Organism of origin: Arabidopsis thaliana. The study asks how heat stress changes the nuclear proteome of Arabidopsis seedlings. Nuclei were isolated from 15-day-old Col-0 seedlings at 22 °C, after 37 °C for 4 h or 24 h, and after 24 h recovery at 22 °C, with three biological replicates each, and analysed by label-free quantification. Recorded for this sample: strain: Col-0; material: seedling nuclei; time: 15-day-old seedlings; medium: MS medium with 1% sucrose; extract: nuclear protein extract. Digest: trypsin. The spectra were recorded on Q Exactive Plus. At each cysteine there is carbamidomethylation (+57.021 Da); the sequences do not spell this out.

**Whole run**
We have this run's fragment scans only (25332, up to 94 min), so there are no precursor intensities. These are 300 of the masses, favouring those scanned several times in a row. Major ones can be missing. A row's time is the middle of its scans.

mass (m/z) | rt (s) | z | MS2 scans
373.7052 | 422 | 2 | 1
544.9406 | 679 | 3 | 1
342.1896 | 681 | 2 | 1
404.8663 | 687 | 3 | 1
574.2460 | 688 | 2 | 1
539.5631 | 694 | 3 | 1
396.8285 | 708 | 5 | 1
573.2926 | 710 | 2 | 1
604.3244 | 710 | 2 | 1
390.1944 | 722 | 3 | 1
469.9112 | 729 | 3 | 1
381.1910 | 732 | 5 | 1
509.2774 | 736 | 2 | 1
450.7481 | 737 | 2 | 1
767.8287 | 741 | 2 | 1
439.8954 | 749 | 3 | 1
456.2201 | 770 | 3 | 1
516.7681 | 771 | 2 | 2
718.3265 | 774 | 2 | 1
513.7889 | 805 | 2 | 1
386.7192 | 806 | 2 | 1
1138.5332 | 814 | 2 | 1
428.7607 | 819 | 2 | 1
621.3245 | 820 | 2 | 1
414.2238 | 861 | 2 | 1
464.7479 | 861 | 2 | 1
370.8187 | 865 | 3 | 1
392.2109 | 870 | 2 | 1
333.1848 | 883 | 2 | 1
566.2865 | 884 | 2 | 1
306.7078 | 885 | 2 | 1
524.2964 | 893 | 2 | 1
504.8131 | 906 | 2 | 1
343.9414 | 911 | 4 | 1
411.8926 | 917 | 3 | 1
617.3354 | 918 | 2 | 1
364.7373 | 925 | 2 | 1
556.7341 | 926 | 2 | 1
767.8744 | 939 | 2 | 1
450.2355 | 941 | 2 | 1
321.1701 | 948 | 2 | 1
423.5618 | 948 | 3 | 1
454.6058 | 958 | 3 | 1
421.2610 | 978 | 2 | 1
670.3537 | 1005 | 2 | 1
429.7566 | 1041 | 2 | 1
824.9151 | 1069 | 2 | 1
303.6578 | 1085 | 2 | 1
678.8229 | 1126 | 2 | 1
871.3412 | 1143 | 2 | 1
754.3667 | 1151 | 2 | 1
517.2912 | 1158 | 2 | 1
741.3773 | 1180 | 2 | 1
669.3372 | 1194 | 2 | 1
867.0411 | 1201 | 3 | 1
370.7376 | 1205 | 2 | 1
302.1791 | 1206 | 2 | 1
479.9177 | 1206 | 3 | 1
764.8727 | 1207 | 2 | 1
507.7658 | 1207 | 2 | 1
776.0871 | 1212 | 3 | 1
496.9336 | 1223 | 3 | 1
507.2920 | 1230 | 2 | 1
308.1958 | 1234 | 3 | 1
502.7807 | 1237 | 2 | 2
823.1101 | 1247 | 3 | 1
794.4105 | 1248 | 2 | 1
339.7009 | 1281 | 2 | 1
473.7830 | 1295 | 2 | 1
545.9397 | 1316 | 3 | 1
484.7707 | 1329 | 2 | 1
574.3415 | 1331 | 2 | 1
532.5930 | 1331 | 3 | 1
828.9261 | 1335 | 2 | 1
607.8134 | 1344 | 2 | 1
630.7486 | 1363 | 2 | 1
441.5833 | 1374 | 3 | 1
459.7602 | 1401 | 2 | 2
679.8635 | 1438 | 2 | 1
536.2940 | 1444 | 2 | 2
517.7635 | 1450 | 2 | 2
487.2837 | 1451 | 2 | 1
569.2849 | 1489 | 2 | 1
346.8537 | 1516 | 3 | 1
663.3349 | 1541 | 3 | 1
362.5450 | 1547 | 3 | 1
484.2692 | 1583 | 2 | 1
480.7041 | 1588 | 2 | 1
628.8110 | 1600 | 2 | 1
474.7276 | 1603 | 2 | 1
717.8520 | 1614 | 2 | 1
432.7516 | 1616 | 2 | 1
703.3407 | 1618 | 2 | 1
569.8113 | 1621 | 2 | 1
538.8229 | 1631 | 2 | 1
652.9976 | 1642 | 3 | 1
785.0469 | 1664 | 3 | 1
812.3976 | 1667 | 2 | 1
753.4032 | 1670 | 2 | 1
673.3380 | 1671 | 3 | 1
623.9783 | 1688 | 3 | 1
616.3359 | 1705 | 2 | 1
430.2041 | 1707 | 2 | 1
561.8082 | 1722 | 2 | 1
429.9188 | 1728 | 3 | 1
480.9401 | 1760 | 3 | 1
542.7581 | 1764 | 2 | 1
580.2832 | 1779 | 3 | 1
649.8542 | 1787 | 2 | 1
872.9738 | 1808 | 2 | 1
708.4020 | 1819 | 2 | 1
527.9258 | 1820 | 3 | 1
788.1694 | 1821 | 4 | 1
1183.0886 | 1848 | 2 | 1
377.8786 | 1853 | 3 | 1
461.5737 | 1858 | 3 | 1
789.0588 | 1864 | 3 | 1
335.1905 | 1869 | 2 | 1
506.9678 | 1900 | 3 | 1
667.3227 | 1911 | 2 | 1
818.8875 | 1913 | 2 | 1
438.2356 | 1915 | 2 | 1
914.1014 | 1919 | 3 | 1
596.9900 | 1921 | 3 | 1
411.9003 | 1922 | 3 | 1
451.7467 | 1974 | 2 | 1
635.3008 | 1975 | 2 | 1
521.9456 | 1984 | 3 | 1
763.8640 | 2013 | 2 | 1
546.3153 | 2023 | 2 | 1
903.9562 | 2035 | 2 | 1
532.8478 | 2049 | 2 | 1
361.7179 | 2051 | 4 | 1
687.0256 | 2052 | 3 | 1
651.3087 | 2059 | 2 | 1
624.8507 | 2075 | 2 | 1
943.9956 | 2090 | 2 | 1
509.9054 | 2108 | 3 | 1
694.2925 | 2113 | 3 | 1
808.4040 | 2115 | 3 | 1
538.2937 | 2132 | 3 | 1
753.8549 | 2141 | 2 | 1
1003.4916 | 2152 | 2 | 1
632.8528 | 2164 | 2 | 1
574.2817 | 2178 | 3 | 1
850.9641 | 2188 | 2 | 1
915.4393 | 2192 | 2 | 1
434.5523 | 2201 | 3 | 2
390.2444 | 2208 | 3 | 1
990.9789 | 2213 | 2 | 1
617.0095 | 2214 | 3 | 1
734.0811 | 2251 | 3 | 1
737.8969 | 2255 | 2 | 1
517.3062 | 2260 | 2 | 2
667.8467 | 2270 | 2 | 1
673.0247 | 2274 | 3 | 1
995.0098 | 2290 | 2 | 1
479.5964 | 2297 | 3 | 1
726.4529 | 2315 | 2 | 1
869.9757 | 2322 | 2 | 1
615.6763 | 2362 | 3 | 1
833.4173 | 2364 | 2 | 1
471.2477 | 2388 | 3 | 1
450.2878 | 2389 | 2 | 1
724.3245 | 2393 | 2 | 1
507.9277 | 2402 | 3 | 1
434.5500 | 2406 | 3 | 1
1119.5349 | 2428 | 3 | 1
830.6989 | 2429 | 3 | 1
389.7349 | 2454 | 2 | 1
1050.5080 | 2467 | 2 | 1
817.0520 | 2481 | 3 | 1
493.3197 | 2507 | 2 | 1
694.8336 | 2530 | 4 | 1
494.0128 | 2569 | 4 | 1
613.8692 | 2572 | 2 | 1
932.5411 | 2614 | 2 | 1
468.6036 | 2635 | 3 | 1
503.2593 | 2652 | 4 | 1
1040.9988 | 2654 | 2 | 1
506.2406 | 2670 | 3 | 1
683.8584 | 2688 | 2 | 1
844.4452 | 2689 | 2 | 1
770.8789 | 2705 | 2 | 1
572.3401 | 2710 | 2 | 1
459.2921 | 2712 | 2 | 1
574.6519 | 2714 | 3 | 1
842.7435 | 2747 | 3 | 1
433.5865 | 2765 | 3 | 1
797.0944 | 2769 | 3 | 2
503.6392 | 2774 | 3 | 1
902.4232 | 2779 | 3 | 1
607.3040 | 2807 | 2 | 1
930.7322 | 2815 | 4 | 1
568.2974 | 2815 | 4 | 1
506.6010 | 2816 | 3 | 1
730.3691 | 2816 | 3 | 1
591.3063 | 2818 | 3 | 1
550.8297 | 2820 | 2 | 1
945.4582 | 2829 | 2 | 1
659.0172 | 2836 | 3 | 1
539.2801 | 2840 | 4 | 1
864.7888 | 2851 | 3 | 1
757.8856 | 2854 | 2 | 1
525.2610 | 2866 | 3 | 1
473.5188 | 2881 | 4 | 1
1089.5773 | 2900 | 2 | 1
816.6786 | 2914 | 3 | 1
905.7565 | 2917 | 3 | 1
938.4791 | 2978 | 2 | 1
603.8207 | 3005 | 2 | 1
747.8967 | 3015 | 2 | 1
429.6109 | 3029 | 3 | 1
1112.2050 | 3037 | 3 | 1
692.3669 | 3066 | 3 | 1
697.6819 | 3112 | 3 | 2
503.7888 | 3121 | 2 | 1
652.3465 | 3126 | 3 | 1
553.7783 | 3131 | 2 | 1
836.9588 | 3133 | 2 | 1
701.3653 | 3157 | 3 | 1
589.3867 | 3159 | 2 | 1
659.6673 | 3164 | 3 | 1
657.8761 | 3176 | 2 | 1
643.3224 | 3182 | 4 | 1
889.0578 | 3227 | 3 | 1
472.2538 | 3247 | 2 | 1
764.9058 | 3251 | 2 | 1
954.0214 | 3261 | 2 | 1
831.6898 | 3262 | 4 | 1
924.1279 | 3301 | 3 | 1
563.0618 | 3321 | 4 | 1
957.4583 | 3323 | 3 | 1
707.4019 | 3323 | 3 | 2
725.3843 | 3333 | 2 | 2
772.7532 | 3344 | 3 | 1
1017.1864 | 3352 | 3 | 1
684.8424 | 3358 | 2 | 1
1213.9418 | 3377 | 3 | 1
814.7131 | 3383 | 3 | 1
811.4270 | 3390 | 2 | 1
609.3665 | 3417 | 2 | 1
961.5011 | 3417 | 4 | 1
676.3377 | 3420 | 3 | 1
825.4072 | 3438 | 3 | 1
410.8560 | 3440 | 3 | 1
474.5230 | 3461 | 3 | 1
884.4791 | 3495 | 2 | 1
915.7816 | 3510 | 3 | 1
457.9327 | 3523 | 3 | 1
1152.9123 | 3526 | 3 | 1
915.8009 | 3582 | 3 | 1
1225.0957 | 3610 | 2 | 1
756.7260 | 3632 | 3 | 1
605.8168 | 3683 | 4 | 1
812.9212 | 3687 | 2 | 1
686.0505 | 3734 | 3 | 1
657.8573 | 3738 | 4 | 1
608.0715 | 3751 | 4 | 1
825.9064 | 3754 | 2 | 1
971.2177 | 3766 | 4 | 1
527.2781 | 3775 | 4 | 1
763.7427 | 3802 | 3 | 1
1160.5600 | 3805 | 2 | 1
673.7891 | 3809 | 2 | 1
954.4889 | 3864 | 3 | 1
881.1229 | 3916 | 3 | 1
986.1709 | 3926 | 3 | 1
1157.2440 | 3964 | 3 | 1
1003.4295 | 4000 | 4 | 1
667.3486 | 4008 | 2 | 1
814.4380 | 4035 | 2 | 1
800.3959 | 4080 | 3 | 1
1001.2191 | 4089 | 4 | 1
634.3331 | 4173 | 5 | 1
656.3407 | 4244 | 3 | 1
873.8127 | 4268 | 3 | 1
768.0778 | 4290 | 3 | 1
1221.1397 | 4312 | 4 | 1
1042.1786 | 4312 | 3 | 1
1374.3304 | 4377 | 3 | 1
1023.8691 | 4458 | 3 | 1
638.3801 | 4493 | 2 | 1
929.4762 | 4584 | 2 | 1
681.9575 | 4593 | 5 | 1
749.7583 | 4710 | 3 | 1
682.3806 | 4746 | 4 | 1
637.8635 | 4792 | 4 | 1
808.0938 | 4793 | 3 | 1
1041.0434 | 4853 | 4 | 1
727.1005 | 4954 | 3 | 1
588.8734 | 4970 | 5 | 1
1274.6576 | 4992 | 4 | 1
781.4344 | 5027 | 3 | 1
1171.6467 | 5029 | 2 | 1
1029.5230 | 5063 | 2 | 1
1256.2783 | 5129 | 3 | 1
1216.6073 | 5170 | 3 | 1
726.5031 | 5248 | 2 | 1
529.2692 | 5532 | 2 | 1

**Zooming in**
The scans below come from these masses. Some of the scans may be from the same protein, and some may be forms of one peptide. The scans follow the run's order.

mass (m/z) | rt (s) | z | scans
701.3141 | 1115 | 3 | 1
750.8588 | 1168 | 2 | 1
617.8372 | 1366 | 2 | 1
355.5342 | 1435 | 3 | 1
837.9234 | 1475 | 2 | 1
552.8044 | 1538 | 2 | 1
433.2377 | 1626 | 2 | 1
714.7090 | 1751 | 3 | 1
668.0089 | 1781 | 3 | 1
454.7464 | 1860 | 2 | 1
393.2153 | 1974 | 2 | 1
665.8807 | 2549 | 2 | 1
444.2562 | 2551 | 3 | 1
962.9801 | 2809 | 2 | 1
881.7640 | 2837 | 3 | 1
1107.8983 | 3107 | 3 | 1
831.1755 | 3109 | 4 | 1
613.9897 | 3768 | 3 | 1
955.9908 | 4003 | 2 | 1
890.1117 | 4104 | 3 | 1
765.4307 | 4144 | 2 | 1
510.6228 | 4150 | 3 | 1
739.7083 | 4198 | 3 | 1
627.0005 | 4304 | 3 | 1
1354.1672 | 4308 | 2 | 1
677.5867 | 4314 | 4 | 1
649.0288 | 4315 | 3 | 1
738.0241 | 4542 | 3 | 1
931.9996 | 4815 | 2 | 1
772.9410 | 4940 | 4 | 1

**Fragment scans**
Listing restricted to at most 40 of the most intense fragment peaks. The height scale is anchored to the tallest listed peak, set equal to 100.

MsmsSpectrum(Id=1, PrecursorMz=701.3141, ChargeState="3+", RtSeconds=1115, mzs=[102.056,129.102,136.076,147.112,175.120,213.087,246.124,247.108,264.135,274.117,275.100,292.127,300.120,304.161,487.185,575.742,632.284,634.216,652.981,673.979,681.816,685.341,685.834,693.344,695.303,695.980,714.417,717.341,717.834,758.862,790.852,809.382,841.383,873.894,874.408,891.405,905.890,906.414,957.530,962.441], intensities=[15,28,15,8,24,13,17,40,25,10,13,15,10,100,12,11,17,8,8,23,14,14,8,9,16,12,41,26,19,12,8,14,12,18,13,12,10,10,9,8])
Suggested sequence: QYETM(ox)AVLRPDM(ox)SEDER - near certain
Ion assignments: 102.056 immonium E, 136.076 immonium Y, 175.120 y1, 213.087 internal-PD, 264.135 a2, 274.117 b2-H2O, 275.100 b2-NH3, 292.127 b2, 304.161 y2, 575.742 y9++, 632.284 y10++, 681.816 y11++, 685.341 y12-CH4SO++, 695.303 parent-H2O+++, 717.341 y12++, 790.852 y13++, 809.382 y14-CH4SO++, 841.383 y14++, 873.894 y15-CH4SO++, 905.890 y15++

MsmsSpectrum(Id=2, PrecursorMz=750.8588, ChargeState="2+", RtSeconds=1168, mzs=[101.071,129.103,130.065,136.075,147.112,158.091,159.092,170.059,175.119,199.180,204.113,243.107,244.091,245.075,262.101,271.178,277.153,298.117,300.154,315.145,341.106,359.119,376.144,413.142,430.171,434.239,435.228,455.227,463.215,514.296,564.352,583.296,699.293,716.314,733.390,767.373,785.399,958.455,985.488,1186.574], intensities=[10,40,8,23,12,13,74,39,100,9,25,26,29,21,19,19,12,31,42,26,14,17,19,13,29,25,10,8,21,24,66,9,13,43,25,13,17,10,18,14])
Suggested sequence: WQDIKNPGSVNQD - near certain
Ion assignments: 101.071 immonium Q, 159.092 immonium W, 244.091 y2-H2O, 245.075 y2-NH3, 262.101 y2, 298.117 b2-NH3, 315.145 b2, 359.119 y3-NH3, 376.144 y3, 413.142 b3-NH3, 430.171 b3, 699.293 y7-NH3, 716.314 y7, 767.373 b6-H2O, 785.399 b6, 958.455 y9, 1186.574 y11

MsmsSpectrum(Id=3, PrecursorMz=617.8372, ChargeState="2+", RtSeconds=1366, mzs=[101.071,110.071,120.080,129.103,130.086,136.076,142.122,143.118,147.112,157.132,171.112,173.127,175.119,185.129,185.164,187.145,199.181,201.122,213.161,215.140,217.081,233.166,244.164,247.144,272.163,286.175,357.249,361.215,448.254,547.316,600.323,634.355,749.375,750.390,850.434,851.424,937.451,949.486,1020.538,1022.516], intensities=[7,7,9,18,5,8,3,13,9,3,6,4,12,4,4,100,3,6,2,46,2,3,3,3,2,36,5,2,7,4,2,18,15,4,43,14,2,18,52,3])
Suggested sequence: TIAVTDSVSSVR - near certain
Ion assignments: 143.118 internal-AV-CO, 157.132 internal-IA-CO, 171.112 internal-AV, 173.127 internal-VT-CO, 175.119 y1, 185.129 internal-IA, 187.145 a2, 201.122 internal-VT, 215.140 b2, 217.081 internal-TD, 272.163 internal-AVT, 286.175 b3, 361.215 y3, 448.254 y4, 547.316 y5, 634.355 y6, 749.375 y7, 850.434 y8, 949.486 y9, 1020.538 y10

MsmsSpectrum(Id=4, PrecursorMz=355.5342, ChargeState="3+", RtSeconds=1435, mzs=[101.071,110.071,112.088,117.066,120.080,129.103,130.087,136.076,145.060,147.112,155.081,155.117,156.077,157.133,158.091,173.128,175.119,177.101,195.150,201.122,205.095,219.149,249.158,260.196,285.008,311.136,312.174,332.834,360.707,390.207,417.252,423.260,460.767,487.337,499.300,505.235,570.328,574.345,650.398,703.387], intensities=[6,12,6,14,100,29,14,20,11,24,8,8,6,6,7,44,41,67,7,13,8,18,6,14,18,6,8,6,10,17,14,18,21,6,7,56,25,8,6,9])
Suggested sequence: GSSLEFLRR - near certain
Ion assignments: 112.088 immonium R-NH3, 117.066 a2, 120.080 immonium F, 145.060 b2, 158.091 y1-NH3, 175.119 y1, 360.707 y5++, 417.252 y6++, 460.767 y7++, 574.345 y4-NH3, 703.387 y5-NH3

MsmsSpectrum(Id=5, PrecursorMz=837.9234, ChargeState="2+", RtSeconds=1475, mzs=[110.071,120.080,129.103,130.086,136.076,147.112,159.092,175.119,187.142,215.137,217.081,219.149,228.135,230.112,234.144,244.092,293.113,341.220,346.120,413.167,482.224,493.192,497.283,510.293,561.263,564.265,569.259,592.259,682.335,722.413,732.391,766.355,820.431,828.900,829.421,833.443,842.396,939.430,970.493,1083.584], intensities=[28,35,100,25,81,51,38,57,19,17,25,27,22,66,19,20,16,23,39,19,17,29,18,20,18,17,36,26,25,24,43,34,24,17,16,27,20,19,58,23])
Suggested sequence: TDEFVIHTPTQTASK - near certain
Ion assignments: 110.071 immonium H, 120.080 immonium F, 129.103 y1-H2O, 130.086 y1-NH3, 147.112 y1, 217.081 b2, 234.144 y2, 346.120 b3, 493.192 b4, 497.283 internal-FVIH, 564.265 a5, 592.259 b5, 732.391 y7, 828.900 parent-H2O++, 833.443 y8, 842.396 b7, 970.493 y9, 1083.584 y10

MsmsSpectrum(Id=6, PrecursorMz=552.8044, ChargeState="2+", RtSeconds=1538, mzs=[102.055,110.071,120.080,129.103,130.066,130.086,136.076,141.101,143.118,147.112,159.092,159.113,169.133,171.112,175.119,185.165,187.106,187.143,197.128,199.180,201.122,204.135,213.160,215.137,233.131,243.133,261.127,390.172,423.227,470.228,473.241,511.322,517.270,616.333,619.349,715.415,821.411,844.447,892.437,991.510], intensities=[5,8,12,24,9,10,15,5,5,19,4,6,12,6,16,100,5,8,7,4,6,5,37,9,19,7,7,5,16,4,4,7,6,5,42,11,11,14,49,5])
Suggested sequence: LVASDPVFEK - near certain
Ion assignments: 102.055 immonium E, 120.080 immonium F, 129.103 y1-H2O, 130.086 y1-NH3, 143.118 internal-VA-CO, 147.112 y1, 169.133 internal-PV-CO, 171.112 internal-VA, 185.165 a2, 197.128 internal-PV, 213.160 b2, 423.227 y3, 473.241 internal-PVFE, 619.349 y5, 821.411 y7, 892.437 y8, 991.510 y9

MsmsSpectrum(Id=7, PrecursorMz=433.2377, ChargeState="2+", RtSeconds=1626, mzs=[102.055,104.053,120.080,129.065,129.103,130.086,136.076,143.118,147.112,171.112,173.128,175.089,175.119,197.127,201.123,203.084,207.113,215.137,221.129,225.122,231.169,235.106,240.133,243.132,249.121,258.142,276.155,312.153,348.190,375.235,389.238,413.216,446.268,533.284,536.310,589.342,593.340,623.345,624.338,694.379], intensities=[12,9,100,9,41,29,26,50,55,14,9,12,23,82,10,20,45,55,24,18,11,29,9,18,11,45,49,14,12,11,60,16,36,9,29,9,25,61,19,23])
Suggested sequence: ELSFIEK - near certain
Ion assignments: 102.055 a1, 120.080 immonium F, 129.103 y1-H2O, 130.086 y1-NH3, 147.112 y1, 173.128 internal-LS-CO, 201.123 internal-LS, 207.113 internal-SF-CO, 215.137 a2, 225.122 b2-H2O, 235.106 internal-SF, 243.132 b2, 258.142 y2-H2O, 276.155 y2, 312.153 b3-H2O, 348.190 internal-LSF, 389.238 y3, 536.310 y4, 623.345 y5

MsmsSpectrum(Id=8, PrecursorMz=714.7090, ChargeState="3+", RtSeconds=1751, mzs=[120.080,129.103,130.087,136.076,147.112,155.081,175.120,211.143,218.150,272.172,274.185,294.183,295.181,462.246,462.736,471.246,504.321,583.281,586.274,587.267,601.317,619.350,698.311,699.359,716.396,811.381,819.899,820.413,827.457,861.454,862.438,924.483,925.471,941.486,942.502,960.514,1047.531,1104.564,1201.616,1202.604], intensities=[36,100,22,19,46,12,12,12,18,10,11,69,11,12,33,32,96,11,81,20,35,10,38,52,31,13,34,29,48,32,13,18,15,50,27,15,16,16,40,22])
Suggested sequence: RWQDIKNPGSVNQDPIFK - near certain
Ion assignments: 120.080 immonium F, 129.103 y1-H2O, 130.087 y1-NH3, 147.112 y1, 155.081 internal-PG, 211.143 internal-PI, 294.183 y2, 462.246 b7-H2O++, 462.736 b7-NH3++, 471.246 b3, 504.321 y4, 583.281 b10-NH3++, 586.274 b4, 601.317 y11++, 619.350 y5, 699.359 b5, 811.381 b14-NH3++, 819.899 b14++, 827.457 b6, 861.454 y7, 924.483 b7-NH3, 941.486 b7, 942.502 y8-H2O, 960.514 y8, 1047.531 y9, 1104.564 y10, 1201.616 y11

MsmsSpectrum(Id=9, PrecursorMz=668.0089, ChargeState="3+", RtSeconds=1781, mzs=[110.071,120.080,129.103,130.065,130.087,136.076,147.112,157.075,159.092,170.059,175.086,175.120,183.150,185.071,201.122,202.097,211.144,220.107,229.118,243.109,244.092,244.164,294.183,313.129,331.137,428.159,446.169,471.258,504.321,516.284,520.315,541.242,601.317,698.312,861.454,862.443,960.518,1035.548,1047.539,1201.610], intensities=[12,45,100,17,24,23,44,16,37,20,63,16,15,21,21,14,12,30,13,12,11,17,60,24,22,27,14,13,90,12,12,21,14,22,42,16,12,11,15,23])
Relative to scan 8, this peptide measures about 140.10 Da lighter. Recurring here: that scan's y1, y2, y4, y7, y8, y9, y11 and y11++. Moved by the same mass: that scan's b4 to 446.169 (b3 here).
Suggested sequence: W(ox)QDIKNPGSVNQDPIFK - likely
Ion assignments: 120.080 immonium F, 129.103 y1-H2O, 130.087 y1-NH3, 147.112 y1, 159.092 immonium W, 175.086 a1, 183.150 internal-PI-CO, 201.122 internal-DI-CO, 211.144 internal-PI, 229.118 internal-DI, 243.109 internal-NQ, 244.092 internal-QD, 294.183 y2, 313.129 b2-H2O, 331.137 b2, 428.159 b3-H2O, 446.169 b3, 471.258 internal-DIKN, 504.321 y4, 541.242 b4-H2O, 601.317 y11++, 861.454 y7, 960.518 y8, 1047.539 y9, 1201.610 y11

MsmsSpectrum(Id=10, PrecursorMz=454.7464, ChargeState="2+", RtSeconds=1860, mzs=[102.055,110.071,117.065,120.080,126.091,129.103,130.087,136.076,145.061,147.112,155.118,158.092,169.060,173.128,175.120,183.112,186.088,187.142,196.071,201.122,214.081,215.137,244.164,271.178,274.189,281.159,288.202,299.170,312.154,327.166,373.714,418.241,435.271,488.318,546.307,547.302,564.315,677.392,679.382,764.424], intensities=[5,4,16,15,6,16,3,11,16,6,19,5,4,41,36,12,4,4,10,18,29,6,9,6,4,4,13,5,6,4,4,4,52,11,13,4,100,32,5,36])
Suggested sequence: GSSLEFLR - near certain
Ion assignments: 102.055 immonium E, 117.065 a2, 120.080 immonium F, 145.061 b2, 158.092 y1-NH3, 173.128 internal-SL-CO, 175.120 y1, 183.112 internal-SL-H2O, 201.122 internal-SL, 214.081 b3-H2O, 271.178 y2-NH3, 288.202 y2, 327.166 b4-H2O, 373.714 y6-H2O++, 418.241 y3-NH3, 435.271 y3, 546.307 y4-H2O, 564.315 y4, 677.392 y5, 764.424 y6

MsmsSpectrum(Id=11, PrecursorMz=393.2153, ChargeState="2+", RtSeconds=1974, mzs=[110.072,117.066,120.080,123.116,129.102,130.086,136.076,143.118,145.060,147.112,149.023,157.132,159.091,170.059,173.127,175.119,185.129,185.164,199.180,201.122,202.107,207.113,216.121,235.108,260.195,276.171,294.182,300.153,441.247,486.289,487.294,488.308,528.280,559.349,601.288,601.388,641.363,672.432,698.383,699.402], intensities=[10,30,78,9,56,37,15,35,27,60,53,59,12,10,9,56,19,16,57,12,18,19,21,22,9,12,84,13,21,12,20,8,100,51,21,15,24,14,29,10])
Suggested sequence: SGISFFK - near certain
Ion assignments: 117.066 a2, 120.080 immonium F, 129.102 y1-H2O, 130.086 y1-NH3, 145.060 b2, 147.112 y1, 173.127 internal-IS-CO, 201.122 internal-IS, 207.113 internal-SF-CO, 235.108 internal-SF, 276.171 y2-H2O, 294.182 y2, 441.247 y3, 528.280 y4, 641.363 y5, 698.383 y6

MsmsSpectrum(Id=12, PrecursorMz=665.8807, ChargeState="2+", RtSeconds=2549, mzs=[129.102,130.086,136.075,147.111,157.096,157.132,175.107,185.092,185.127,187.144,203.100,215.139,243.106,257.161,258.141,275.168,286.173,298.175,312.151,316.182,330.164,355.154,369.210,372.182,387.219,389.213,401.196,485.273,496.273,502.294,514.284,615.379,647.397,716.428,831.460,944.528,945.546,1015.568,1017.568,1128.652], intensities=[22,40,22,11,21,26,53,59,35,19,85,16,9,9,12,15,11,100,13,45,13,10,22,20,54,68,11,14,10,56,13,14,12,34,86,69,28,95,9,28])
Suggested sequence: TTIAIDTILNQK - near certain
Ion assignments: 129.102 y1-H2O, 130.086 y1-NH3, 147.111 y1, 157.132 internal-IA-CO, 175.107 a2, 185.092 b2-H2O, 185.127 internal-IA, 187.144 internal-TI-CO, 203.100 b2, 215.139 internal-TI, 243.106 internal-NQ, 257.161 y2-H2O, 258.141 y2-NH3, 275.168 y2, 286.173 internal-TIA, 298.175 b3-H2O, 312.151 internal-IDT-H2O, 316.182 b3, 330.164 internal-IDT, 369.210 b4-H2O, 372.182 y3-NH3, 387.219 b4, 389.213 y3, 401.196 internal-AIDT, 485.273 y4-NH3, 502.294 y4, 615.379 y5, 716.428 y6, 831.460 y7, 944.528 y8, 1015.568 y9, 1128.652 y10

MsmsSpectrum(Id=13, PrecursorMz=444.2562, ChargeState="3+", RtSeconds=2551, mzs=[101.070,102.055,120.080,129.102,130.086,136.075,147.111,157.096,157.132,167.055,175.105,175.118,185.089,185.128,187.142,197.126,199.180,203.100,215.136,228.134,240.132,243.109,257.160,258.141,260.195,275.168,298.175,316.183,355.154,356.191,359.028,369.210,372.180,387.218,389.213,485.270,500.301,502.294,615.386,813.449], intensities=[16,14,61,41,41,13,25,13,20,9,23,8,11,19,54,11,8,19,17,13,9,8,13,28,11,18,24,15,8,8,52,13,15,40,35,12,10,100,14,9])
The same neutral mass as scan 12, at another charge and at about the same time. Recurring here: scan 12's b2, b3, b4, y1, y2, y3, y4 and y5.
Suggested sequence: TTIAIDTILNQK - near certain
Ion assignments: 101.070 immonium Q, 129.102 y1-H2O, 130.086 y1-NH3, 147.111 y1, 157.132 internal-IA-CO, 175.105 a2, 185.089 b2-H2O, 185.128 internal-IA, 187.142 internal-TI-CO, 197.126 internal-TI-H2O, 203.100 b2, 215.136 internal-TI, 257.160 y2-H2O, 258.141 y2-NH3, 275.168 y2, 298.175 b3-H2O, 316.183 b3, 356.191 internal-LNQ, 369.210 b4-H2O, 372.180 y3-NH3, 387.218 b4, 389.213 y3, 485.270 y4-NH3, 500.301 b5, 502.294 y4, 615.386 y5, 813.449 y7-H2O

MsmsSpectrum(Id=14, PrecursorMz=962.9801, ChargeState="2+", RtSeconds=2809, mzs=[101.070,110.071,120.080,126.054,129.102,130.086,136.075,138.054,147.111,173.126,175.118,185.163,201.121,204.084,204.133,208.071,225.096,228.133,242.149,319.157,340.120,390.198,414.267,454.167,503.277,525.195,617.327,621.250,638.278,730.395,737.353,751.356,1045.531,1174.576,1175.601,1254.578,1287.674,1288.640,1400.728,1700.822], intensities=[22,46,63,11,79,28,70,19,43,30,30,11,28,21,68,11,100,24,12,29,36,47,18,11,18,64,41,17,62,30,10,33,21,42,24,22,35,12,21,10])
Suggested sequence: SHDNALIEDSIINIADGK - near certain
Ion assignments: 110.071 immonium H, 129.102 y1-H2O, 130.086 y1-NH3, 147.111 y1, 173.126 internal-SI-CO, 201.121 internal-SI, 204.133 y2, 225.096 b2, 228.133 internal-IN, 319.157 y3, 340.120 b3, 390.198 y4, 454.167 b4, 503.277 y5, 525.195 b5, 617.327 y6, 621.250 b6-NH3, 638.278 b6, 730.395 y7, 751.356 b7, 1045.531 y10, 1174.576 y11, 1287.674 y12, 1400.728 y13, 1700.822 y16

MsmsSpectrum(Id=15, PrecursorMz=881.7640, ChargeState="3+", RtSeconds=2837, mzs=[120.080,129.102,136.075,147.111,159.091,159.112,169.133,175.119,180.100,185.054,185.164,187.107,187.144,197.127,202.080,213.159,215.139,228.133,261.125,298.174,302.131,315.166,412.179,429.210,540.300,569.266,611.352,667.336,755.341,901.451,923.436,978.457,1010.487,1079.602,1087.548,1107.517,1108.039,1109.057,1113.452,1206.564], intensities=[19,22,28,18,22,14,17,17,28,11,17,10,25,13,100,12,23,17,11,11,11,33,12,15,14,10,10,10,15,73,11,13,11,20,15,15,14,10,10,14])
Suggested sequence: SNLNPVWNEELM(ox)LSVPHNYGSVK - very likely
Ion assignments: 129.102 y1-H2O, 136.075 immonium Y, 147.111 y1, 159.091 immonium W, 169.133 internal-PV-CO, 185.054 b2-NH3, 187.107 y4-NH3++, 197.127 internal-PV, 202.080 b2, 228.133 internal-NL, 261.125 internal-LM(ox), 315.166 b3, 412.179 b4-NH3, 429.210 b4, 667.336 y6, 901.451 y8, 1087.548 y10, 1108.039 y19++

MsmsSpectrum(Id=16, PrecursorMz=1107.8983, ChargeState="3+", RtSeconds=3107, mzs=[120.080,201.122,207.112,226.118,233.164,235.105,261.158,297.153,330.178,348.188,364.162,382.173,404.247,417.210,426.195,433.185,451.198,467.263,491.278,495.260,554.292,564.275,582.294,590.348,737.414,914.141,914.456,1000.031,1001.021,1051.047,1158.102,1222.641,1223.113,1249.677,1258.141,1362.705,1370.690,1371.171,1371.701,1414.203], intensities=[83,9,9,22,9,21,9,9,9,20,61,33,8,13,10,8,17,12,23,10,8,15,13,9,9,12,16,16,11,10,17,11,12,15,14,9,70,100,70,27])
Suggested sequence: FSFLSPQAESQTPARPQAEPSTNLFVSGLSK - very likely
Ion assignments: 120.080 immonium F, 201.122 internal-LS, 207.112 a2, 226.118 internal-PQ, 233.164 internal-FL-CO, 235.105 b2, 261.158 internal-FL, 297.153 internal-PQA, 330.178 internal-SFL-H2O, 348.188 internal-SFL, 364.162 b3-H2O, 382.173 b3, 404.247 y4, 426.195 internal-PQAE, 467.263 a4, 491.278 y5, 495.260 b4, 554.292 a5, 564.275 b5-H2O, 582.294 b5, 590.348 y6, 737.414 y7, 1000.031 y19++, 1158.102 y22++, 1222.641 y23++, 1249.677 y12, 1258.141 y24++, 1370.690 y26++, 1414.203 y27++

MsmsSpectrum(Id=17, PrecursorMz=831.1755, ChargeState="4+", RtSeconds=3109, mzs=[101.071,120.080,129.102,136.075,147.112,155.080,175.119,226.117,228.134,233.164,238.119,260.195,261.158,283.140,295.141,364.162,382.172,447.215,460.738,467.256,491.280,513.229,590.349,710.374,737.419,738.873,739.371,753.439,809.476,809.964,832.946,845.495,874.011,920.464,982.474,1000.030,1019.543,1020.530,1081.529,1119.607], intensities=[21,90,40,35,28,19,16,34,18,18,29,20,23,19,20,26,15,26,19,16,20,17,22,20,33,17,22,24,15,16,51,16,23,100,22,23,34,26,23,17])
The same neutral mass as scan 16, at another charge and at about the same time. Shared peaks include that scan's b3, y5, y6, y7 and y19++.
Suggested sequence: FSFLSPQAESQTPARPQAEPSTNLFVSGLSK - toss-up
Ion assignments: 101.071 immonium Q, 120.080 immonium F, 129.102 y1-H2O, 147.112 y1, 364.162 b3-H2O, 382.172 b3, 491.280 y5, 513.229 internal-PQAES, 590.349 y6, 737.419 y7, 1000.030 y19++

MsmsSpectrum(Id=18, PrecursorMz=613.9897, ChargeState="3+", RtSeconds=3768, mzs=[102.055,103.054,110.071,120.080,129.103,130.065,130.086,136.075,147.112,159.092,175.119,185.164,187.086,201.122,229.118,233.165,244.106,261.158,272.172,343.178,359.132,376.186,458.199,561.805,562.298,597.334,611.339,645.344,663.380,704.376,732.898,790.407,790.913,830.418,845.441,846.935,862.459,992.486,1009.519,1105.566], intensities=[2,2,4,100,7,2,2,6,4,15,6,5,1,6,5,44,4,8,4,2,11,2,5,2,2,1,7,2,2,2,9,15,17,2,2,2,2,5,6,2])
Suggested sequence: FLDGWVIFAEYARPR - near certain
Ion assignments: 102.055 immonium E, 120.080 immonium F, 136.075 immonium Y, 159.092 immonium W, 175.119 y1, 201.122 internal-LD-CO, 229.118 internal-LD, 233.165 a2, 244.106 internal-GW, 261.158 b2, 272.172 y2, 343.178 internal-GWV, 359.132 internal-DGW, 376.186 b3, 561.805 y9++, 611.339 y10++, 645.344 y5-NH3, 704.376 y11++, 732.898 y12++, 790.407 y13++, 790.913 y13++ iso1, 845.441 y7-NH3, 846.935 y14++, 862.459 y7, 992.486 y8-NH3, 1009.519 y8, 1105.566 y9-NH3

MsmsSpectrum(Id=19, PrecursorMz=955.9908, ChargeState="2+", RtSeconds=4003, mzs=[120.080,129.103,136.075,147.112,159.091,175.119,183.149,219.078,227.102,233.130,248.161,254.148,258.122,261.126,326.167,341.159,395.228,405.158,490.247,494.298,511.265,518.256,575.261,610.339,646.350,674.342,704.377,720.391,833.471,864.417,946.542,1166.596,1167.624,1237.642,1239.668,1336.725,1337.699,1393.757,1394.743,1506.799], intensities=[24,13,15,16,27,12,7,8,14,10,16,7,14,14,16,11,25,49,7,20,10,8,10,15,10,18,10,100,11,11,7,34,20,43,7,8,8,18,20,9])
Suggested sequence: WAM(ox)LGVAGM(diox)LLPEVFTK - very likely
Ion assignments: 120.080 immonium F, 129.103 y1-H2O, 147.112 y1, 159.091 immonium W, 219.078 internal-AM(ox), 227.102 internal-PE, 233.130 internal-M(ox)L-CO, 248.161 y2, 258.122 b2, 261.126 internal-M(ox)L, 326.167 internal-PEV, 341.159 b3-CH4SO, 395.228 y3, 405.158 b3, 494.298 y4, 511.265 b5-CH4SO, 575.261 b5, 674.342 b6, 720.391 y6, 833.471 y7, 1166.596 y10, 1237.642 y11, 1336.725 y12, 1393.757 y13, 1506.799 y14

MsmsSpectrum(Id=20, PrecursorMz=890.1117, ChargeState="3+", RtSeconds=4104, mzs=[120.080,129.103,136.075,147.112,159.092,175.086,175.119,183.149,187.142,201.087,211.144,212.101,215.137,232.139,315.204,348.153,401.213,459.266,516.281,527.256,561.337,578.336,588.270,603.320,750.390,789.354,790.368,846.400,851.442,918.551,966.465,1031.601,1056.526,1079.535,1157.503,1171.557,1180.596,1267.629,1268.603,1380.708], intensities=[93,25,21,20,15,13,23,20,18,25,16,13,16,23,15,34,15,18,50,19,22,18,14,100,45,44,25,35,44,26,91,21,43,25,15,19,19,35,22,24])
Suggested sequence: EAFVGNLDQNSILSTLDTFSGGGIGR - near certain
Ion assignments: 120.080 immonium F, 175.119 y1, 187.142 internal-TL-CO, 201.087 b2, 215.137 internal-TL, 232.139 y2, 348.153 b3, 459.266 y5, 516.281 y6, 603.320 y7, 750.390 y8, 846.400 b8, 851.442 y9, 966.465 y10, 1079.535 y11, 1157.503 b11-H2O, 1180.596 y12, 1267.629 y13, 1380.708 y14

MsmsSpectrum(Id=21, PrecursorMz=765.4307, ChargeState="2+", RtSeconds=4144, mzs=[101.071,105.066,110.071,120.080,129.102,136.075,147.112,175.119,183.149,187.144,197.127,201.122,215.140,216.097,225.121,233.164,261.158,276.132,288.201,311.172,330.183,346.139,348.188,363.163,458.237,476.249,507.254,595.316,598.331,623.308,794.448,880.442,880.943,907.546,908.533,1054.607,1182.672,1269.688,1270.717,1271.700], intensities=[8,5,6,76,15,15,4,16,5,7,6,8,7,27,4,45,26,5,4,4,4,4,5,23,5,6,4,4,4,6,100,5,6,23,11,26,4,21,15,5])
Suggested sequence: FLSQFIPVFYIR - near certain
Ion assignments: 101.071 immonium Q, 120.080 immonium F, 136.075 immonium Y, 175.119 y1, 197.127 internal-PV, 201.122 internal-LS, 216.097 internal-SQ, 233.164 a2, 261.158 b2, 276.132 internal-QF, 288.201 y2, 330.183 b3-H2O, 348.188 b3, 363.163 internal-SQF, 458.237 b4-H2O, 476.249 b4, 507.254 internal-PVFY, 595.316 a5, 598.331 y4, 623.308 b5, 794.448 y6, 907.546 y7, 1054.607 y8, 1182.672 y9, 1269.688 y10

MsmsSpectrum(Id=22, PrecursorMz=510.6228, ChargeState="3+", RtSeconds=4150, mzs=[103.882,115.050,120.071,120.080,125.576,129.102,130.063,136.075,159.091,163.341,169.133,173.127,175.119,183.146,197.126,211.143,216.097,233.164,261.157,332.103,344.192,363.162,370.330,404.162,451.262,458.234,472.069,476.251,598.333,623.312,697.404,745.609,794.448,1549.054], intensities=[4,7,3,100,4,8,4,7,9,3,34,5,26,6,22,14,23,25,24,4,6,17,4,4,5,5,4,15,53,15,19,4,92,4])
Same neutral mass as scan 21, at another charge and at about the same time. Shared peaks include scan 21's b2, b4, b5, y1, y4 and y6.
Suggested sequence: FLSQFIPVFYIR - near certain
Ion assignments: 120.080 immonium F, 136.075 immonium Y, 169.133 internal-PV-CO, 175.119 y1, 183.146 internal-IP-CO, 197.126 internal-PV, 211.143 internal-IP, 216.097 internal-SQ, 233.164 a2, 261.157 b2, 344.192 internal-PVF, 363.162 internal-SQF, 451.262 y3, 458.234 b4-H2O, 476.251 b4, 598.333 y4, 623.312 b5, 697.404 y5, 794.448 y6

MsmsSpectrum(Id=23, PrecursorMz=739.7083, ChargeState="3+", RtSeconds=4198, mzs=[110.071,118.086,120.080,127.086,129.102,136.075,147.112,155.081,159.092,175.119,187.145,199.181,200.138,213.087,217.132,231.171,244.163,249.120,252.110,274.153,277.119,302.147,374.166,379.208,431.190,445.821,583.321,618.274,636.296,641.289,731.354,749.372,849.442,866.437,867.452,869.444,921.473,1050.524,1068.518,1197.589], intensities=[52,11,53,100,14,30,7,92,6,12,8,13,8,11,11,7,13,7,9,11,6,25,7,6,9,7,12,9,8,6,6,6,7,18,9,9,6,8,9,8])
Suggested sequence: GPFENLLQHLSDPWHNTIV - very likely
Ion assignments: 110.071 immonium H, 118.086 y1, 120.080 immonium F, 127.086 a2, 155.081 b2, 159.092 immonium W, 213.087 internal-DP, 231.171 y2, 249.120 internal-FE-CO, 252.110 internal-HN, 274.153 a3, 277.119 internal-FE, 302.147 b3, 374.166 internal-PFE, 379.208 internal-LQH, 431.190 b4, 583.321 y5, 641.289 b6-NH3, 749.372 internal-PWHNTI, 849.442 y7-NH3, 866.437 y7, 1050.524 b18++, 1068.518 y9

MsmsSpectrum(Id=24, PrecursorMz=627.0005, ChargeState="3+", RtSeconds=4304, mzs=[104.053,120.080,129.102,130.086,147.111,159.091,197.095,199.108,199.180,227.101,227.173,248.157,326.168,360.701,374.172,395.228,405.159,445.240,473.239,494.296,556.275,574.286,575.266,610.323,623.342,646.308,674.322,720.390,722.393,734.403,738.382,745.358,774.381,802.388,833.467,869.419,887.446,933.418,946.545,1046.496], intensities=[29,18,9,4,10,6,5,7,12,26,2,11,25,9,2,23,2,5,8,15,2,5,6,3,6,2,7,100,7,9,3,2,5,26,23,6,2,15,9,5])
Relative to scan 19, this peptide measures about 31.99 Da lighter. Shared peaks include scan 19's b3, b5, y1, y2, y3, y4, y6 and y7.
Suggested sequence: WAM(ox)LGVAGMLLPEVFTK - near certain
Ion assignments: 104.053 immonium M, 120.080 immonium F, 129.102 y1-H2O, 130.086 y1-NH3, 147.111 y1, 159.091 immonium W, 199.108 internal-PE-CO, 199.180 internal-LL-CO, 227.101 internal-PE, 227.173 internal-LL, 248.157 y2, 326.168 internal-PEV, 360.701 y6++, 395.228 y3, 405.159 b3, 473.239 internal-PEVF, 494.296 y4, 574.286 internal-PEVFT, 575.266 b5, 623.342 y5, 674.322 b6, 720.390 y6, 745.358 b7, 802.388 b8, 833.467 y7, 933.418 b9, 946.545 y8, 1046.496 b10

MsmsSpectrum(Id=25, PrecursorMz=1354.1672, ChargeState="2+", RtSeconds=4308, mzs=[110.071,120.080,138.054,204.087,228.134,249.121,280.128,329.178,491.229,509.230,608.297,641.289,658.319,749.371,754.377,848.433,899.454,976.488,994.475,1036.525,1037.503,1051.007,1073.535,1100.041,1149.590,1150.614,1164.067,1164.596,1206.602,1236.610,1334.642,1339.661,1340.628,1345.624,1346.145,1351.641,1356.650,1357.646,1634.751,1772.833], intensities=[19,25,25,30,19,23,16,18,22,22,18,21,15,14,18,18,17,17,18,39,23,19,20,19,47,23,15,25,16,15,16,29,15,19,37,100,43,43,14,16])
Relative to scan 23, the neutral mass is about 490.22 Da heavier. Shifted by that mass: that scan's y1 to 608.297 (y5 here), y5 to 1073.535 (y9 here), y7 to 1356.650 (y11 here).
Suggested sequence: GPFENLLQHLSDPWHNTIVQTFN - very likely
Ion assignments: 110.071 immonium H, 120.080 immonium F, 228.134 internal-NL, 249.121 internal-TF, 280.128 y2, 329.178 internal-NTI, 491.229 y4-H2O, 509.230 y4, 608.297 y5, 641.289 b6-NH3, 658.319 b6, 754.377 b7-NH3, 899.454 b8, 1036.525 b9, 1073.535 y9, 1100.041 b19++, 1149.590 b10, 1164.067 b20++, 1236.610 b11, 1334.642 b12-NH3, 1345.624 parent-NH3++, 1351.641 b12, 1356.650 y11, 1357.646 y11 iso1, 1634.751 b14

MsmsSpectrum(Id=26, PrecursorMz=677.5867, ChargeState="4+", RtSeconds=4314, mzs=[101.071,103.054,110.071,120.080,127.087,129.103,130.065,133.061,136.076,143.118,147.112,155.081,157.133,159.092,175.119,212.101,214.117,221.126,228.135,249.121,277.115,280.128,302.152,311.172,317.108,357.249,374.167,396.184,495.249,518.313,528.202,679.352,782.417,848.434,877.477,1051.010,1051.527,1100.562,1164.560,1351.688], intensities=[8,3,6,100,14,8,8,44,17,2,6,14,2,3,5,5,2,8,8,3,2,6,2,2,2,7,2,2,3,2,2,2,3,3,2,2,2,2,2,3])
Suggested sequence: GPFENLLQHLSDPWHNTIVQTFN - toss-up
Ion assignments: 101.071 immonium Q, 110.071 immonium H, 120.080 immonium F, 127.087 a2, 133.061 y1, 155.081 b2, 159.092 immonium W, 228.135 internal-NL, 280.128 y2, 302.152 b3, 528.202 b5-NH3, 1351.688 b12

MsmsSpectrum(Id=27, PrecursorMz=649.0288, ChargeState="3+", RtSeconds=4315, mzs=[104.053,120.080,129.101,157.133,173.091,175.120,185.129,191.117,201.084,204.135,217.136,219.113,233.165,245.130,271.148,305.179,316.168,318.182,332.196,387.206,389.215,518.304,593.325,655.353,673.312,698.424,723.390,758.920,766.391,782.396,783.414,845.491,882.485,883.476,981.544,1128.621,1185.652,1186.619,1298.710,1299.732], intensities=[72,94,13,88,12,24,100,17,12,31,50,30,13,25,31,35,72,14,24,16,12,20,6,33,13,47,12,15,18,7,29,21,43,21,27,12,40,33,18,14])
Suggested sequence: LAMLAFLGFVVQHNVTGK - near certain
Ion assignments: 104.053 immonium M, 120.080 immonium F, 129.101 y1-H2O, 157.133 a2, 185.129 b2, 191.117 internal-AF-CO, 204.135 y2, 217.136 internal-ML-CO, 219.113 internal-AF, 245.130 internal-ML, 305.179 y3, 316.168 b3, 318.182 internal-FLG, 332.196 internal-LAF, 387.206 internal-AMLA, 593.325 y11++, 655.353 y6, 723.390 y13++, 758.920 y14++, 766.391 y7-NH3, 783.414 y7, 882.485 y8, 981.544 y9, 1128.621 y10, 1185.652 y11, 1298.710 y12

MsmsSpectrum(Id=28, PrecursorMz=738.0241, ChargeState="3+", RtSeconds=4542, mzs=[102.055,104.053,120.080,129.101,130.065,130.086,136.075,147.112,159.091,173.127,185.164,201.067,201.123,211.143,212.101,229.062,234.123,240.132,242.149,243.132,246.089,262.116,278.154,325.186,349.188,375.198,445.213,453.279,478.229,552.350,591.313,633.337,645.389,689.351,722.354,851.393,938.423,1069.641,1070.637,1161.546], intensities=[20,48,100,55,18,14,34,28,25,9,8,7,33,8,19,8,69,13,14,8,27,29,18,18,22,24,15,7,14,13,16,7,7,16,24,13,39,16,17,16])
Suggested sequence: MNSLEKIETDLSEMIEAMK - near certain
Ion assignments: 102.055 immonium E, 104.053 immonium M, 129.101 y1-H2O, 130.086 y1-NH3, 147.112 y1, 229.062 b2-NH3, 246.089 b2, 278.154 y2, 349.188 y3, 478.229 y4, 591.313 y5, 722.354 y6, 851.393 y7, 938.423 y8, 1161.546 b10

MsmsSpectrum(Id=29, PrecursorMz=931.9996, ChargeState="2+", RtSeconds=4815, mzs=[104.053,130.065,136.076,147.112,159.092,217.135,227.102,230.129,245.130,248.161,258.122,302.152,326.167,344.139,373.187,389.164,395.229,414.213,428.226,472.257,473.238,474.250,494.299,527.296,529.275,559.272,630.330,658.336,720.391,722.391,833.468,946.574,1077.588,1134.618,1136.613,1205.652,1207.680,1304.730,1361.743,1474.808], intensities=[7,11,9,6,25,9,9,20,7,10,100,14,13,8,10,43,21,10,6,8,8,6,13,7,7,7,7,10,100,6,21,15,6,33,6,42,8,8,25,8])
Relative to scan 24, this peptide measures about 16.00 Da lighter. Shared peaks include scan 24's y1, y2, y3, y4, y6 and y7. Shifted by that mass: that scan's b3 to 389.164, b5 to 559.272, b6 to 658.336.
Suggested sequence: WAMLGVAGMLLPEVFTK - near certain
Ion assignments: 104.053 immonium M, 147.112 y1, 159.092 immonium W, 217.135 internal-ML-CO, 227.102 internal-PE, 230.129 a2, 245.130 internal-ML, 248.161 y2, 258.122 b2, 302.152 internal-MLG, 373.187 internal-AMLG, 389.164 b3, 395.229 y3, 473.238 internal-PEVF, 494.299 y4, 559.272 b5, 658.336 b6, 720.391 y6, 833.468 y7, 946.574 y8, 1077.588 y9, 1134.618 y10, 1205.652 y11, 1304.730 y12, 1361.743 y13, 1474.808 y14

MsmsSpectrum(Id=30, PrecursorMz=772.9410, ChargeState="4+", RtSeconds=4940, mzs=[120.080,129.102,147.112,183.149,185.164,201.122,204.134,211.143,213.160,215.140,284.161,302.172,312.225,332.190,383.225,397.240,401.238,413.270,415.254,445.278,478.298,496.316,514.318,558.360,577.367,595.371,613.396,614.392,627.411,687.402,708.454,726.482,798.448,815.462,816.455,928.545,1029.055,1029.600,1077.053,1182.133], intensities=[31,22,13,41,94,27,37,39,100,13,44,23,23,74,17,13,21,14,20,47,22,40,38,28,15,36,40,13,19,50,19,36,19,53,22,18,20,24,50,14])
Suggested sequence: VLVTTVIPLPPAEEKELTETLQEIIGAGK - near certain
Ion assignments: 129.102 y1-H2O, 147.112 y1, 183.149 internal-IP-CO, 185.164 a2, 201.122 internal-VT, 204.134 y2, 211.143 internal-IP, 213.160 b2, 215.140 internal-LT, 284.161 internal-VTT-H2O, 302.172 internal-VTT, 312.225 b3, 332.190 y4, 401.238 internal-VTTV, 413.270 b4, 415.254 internal-LVTT, 445.278 y5, 496.316 b5-H2O, 514.318 b5, 558.360 y6, 595.371 b6-H2O, 613.396 b6, 687.402 y7, 708.454 b7-H2O, 726.482 b7, 798.448 y8-NH3, 815.462 y8, 928.545 y9, 1029.600 y10, 1077.053 y20++, 1182.133 y22++

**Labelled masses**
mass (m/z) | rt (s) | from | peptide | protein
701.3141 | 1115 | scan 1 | QYETM(ox)AVLRPDM(ox)SEDER | RPS6
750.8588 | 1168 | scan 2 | WQDIKNPGSVNQD | LHCA4
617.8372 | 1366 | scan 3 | TIAVTDSVSSVR | At5g13450
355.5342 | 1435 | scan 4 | GSSLEFLRR | LPA3
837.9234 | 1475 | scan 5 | TDEFVIHTPTQTASK | ACX1
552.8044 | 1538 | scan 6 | LVASDPVFEK | ACX1
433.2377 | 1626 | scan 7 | ELSFIEK | LPA3
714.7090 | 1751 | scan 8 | RWQDIKNPGSVNQDPIFK | LHCA4
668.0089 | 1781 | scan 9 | W(ox)QDIKNPGSVNQDPIFK (uncertain) | LHCA4, if the peptide is right
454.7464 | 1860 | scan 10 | GSSLEFLR | LPA3
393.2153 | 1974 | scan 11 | SGISFFK | At5g13450
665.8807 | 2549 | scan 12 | TTIAIDTILNQK | ATPA
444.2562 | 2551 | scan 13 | TTIAIDTILNQK | ATPA
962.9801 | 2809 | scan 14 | SHDNALIEDSIINIADGK | AGD12
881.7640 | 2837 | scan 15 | SNLNPVWNEELM(ox)LSVPHNYGSVK | AGD12
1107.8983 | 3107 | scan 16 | FSFLSPQAESQTPARPQAEPSTNLFVSGLSK | ORRM2
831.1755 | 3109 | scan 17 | FSFLSPQAESQTPARPQAEPSTNLFVSGLSK (uncertain) | ORRM2, if the peptide is right
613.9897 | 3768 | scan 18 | FLDGWVIFAEYARPR | ORRM2
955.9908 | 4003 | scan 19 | WAM(ox)LGVAGM(diox)LLPEVFTK | LHCA4
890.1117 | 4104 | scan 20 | EAFVGNLDQNSILSTLDTFSGGGIGR | SCY1
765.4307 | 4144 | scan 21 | FLSQFIPVFYIR | LPA3
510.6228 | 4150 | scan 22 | FLSQFIPVFYIR | LPA3
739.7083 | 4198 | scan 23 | GPFENLLQHLSDPWHNTIV | LHCA4
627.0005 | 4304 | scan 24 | WAM(ox)LGVAGMLLPEVFTK | LHCA4
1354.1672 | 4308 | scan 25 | GPFENLLQHLSDPWHNTIVQTFN | LHCA4
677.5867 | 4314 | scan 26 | GPFENLLQHLSDPWHNTIVQTFN (uncertain) | LHCA4, if the peptide is right
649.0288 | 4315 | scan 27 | LAMLAFLGFVVQHNVTGK | LHCA4
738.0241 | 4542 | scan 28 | MNSLEKIETDLSEMIEAMK | At5g13450
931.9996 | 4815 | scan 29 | WAMLGVAGMLLPEVFTK | LHCA4
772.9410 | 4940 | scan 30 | VLVTTVIPLPPAEEKELTETLQEIIGAGK | At5g13450

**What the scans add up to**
- Scans 2, 8, 19, 23, 24, 25, 27 and 29: 6 peptides of Chlorophyll a-b binding protein 4, chloroplastic (LHCA4, P27521). These scans cover residues 102-118, 157-174 and 211-251 of its 251 residues. Scans 9 and 26 may belong here too.
- Scans 3, 11, 28 and 30: 4 peptides of ATP synthase subunit O, mitochondrial (At5g13450, Q96251). These scans cover residues 7-25, 71-89 and 161-189 of its 238 residues.
- Scans 4, 7, 10, 21 and 22: 4 peptides of Protein LPA3 (LPA3, Q8H0W0). These scans cover residues 202-208, 247-258 and 328-336 of its 358 residues.
- Scans 5 and 6: 2 peptides of Peroxisomal acyl-coenzyme A oxidase 1 (ACX1, O65202). These scans cover residues 41-50 and 159-173 of its 664 residues.
- Scans 14 and 15: 2 peptides of ADP-ribosylation factor GTPase-activating protein AGD12 (AGD12, Q9FVJ3). These scans cover residues 221-243 and 292-309 of its 337 residues.
- Scans 16 and 18: 2 peptides of Organelle RRM domain-containing protein 2, mitochondrial (ORRM2, Q9FIU6). These scans cover residues 35-65 and 121-135 of its 156 residues. Scan 17 may belong here too.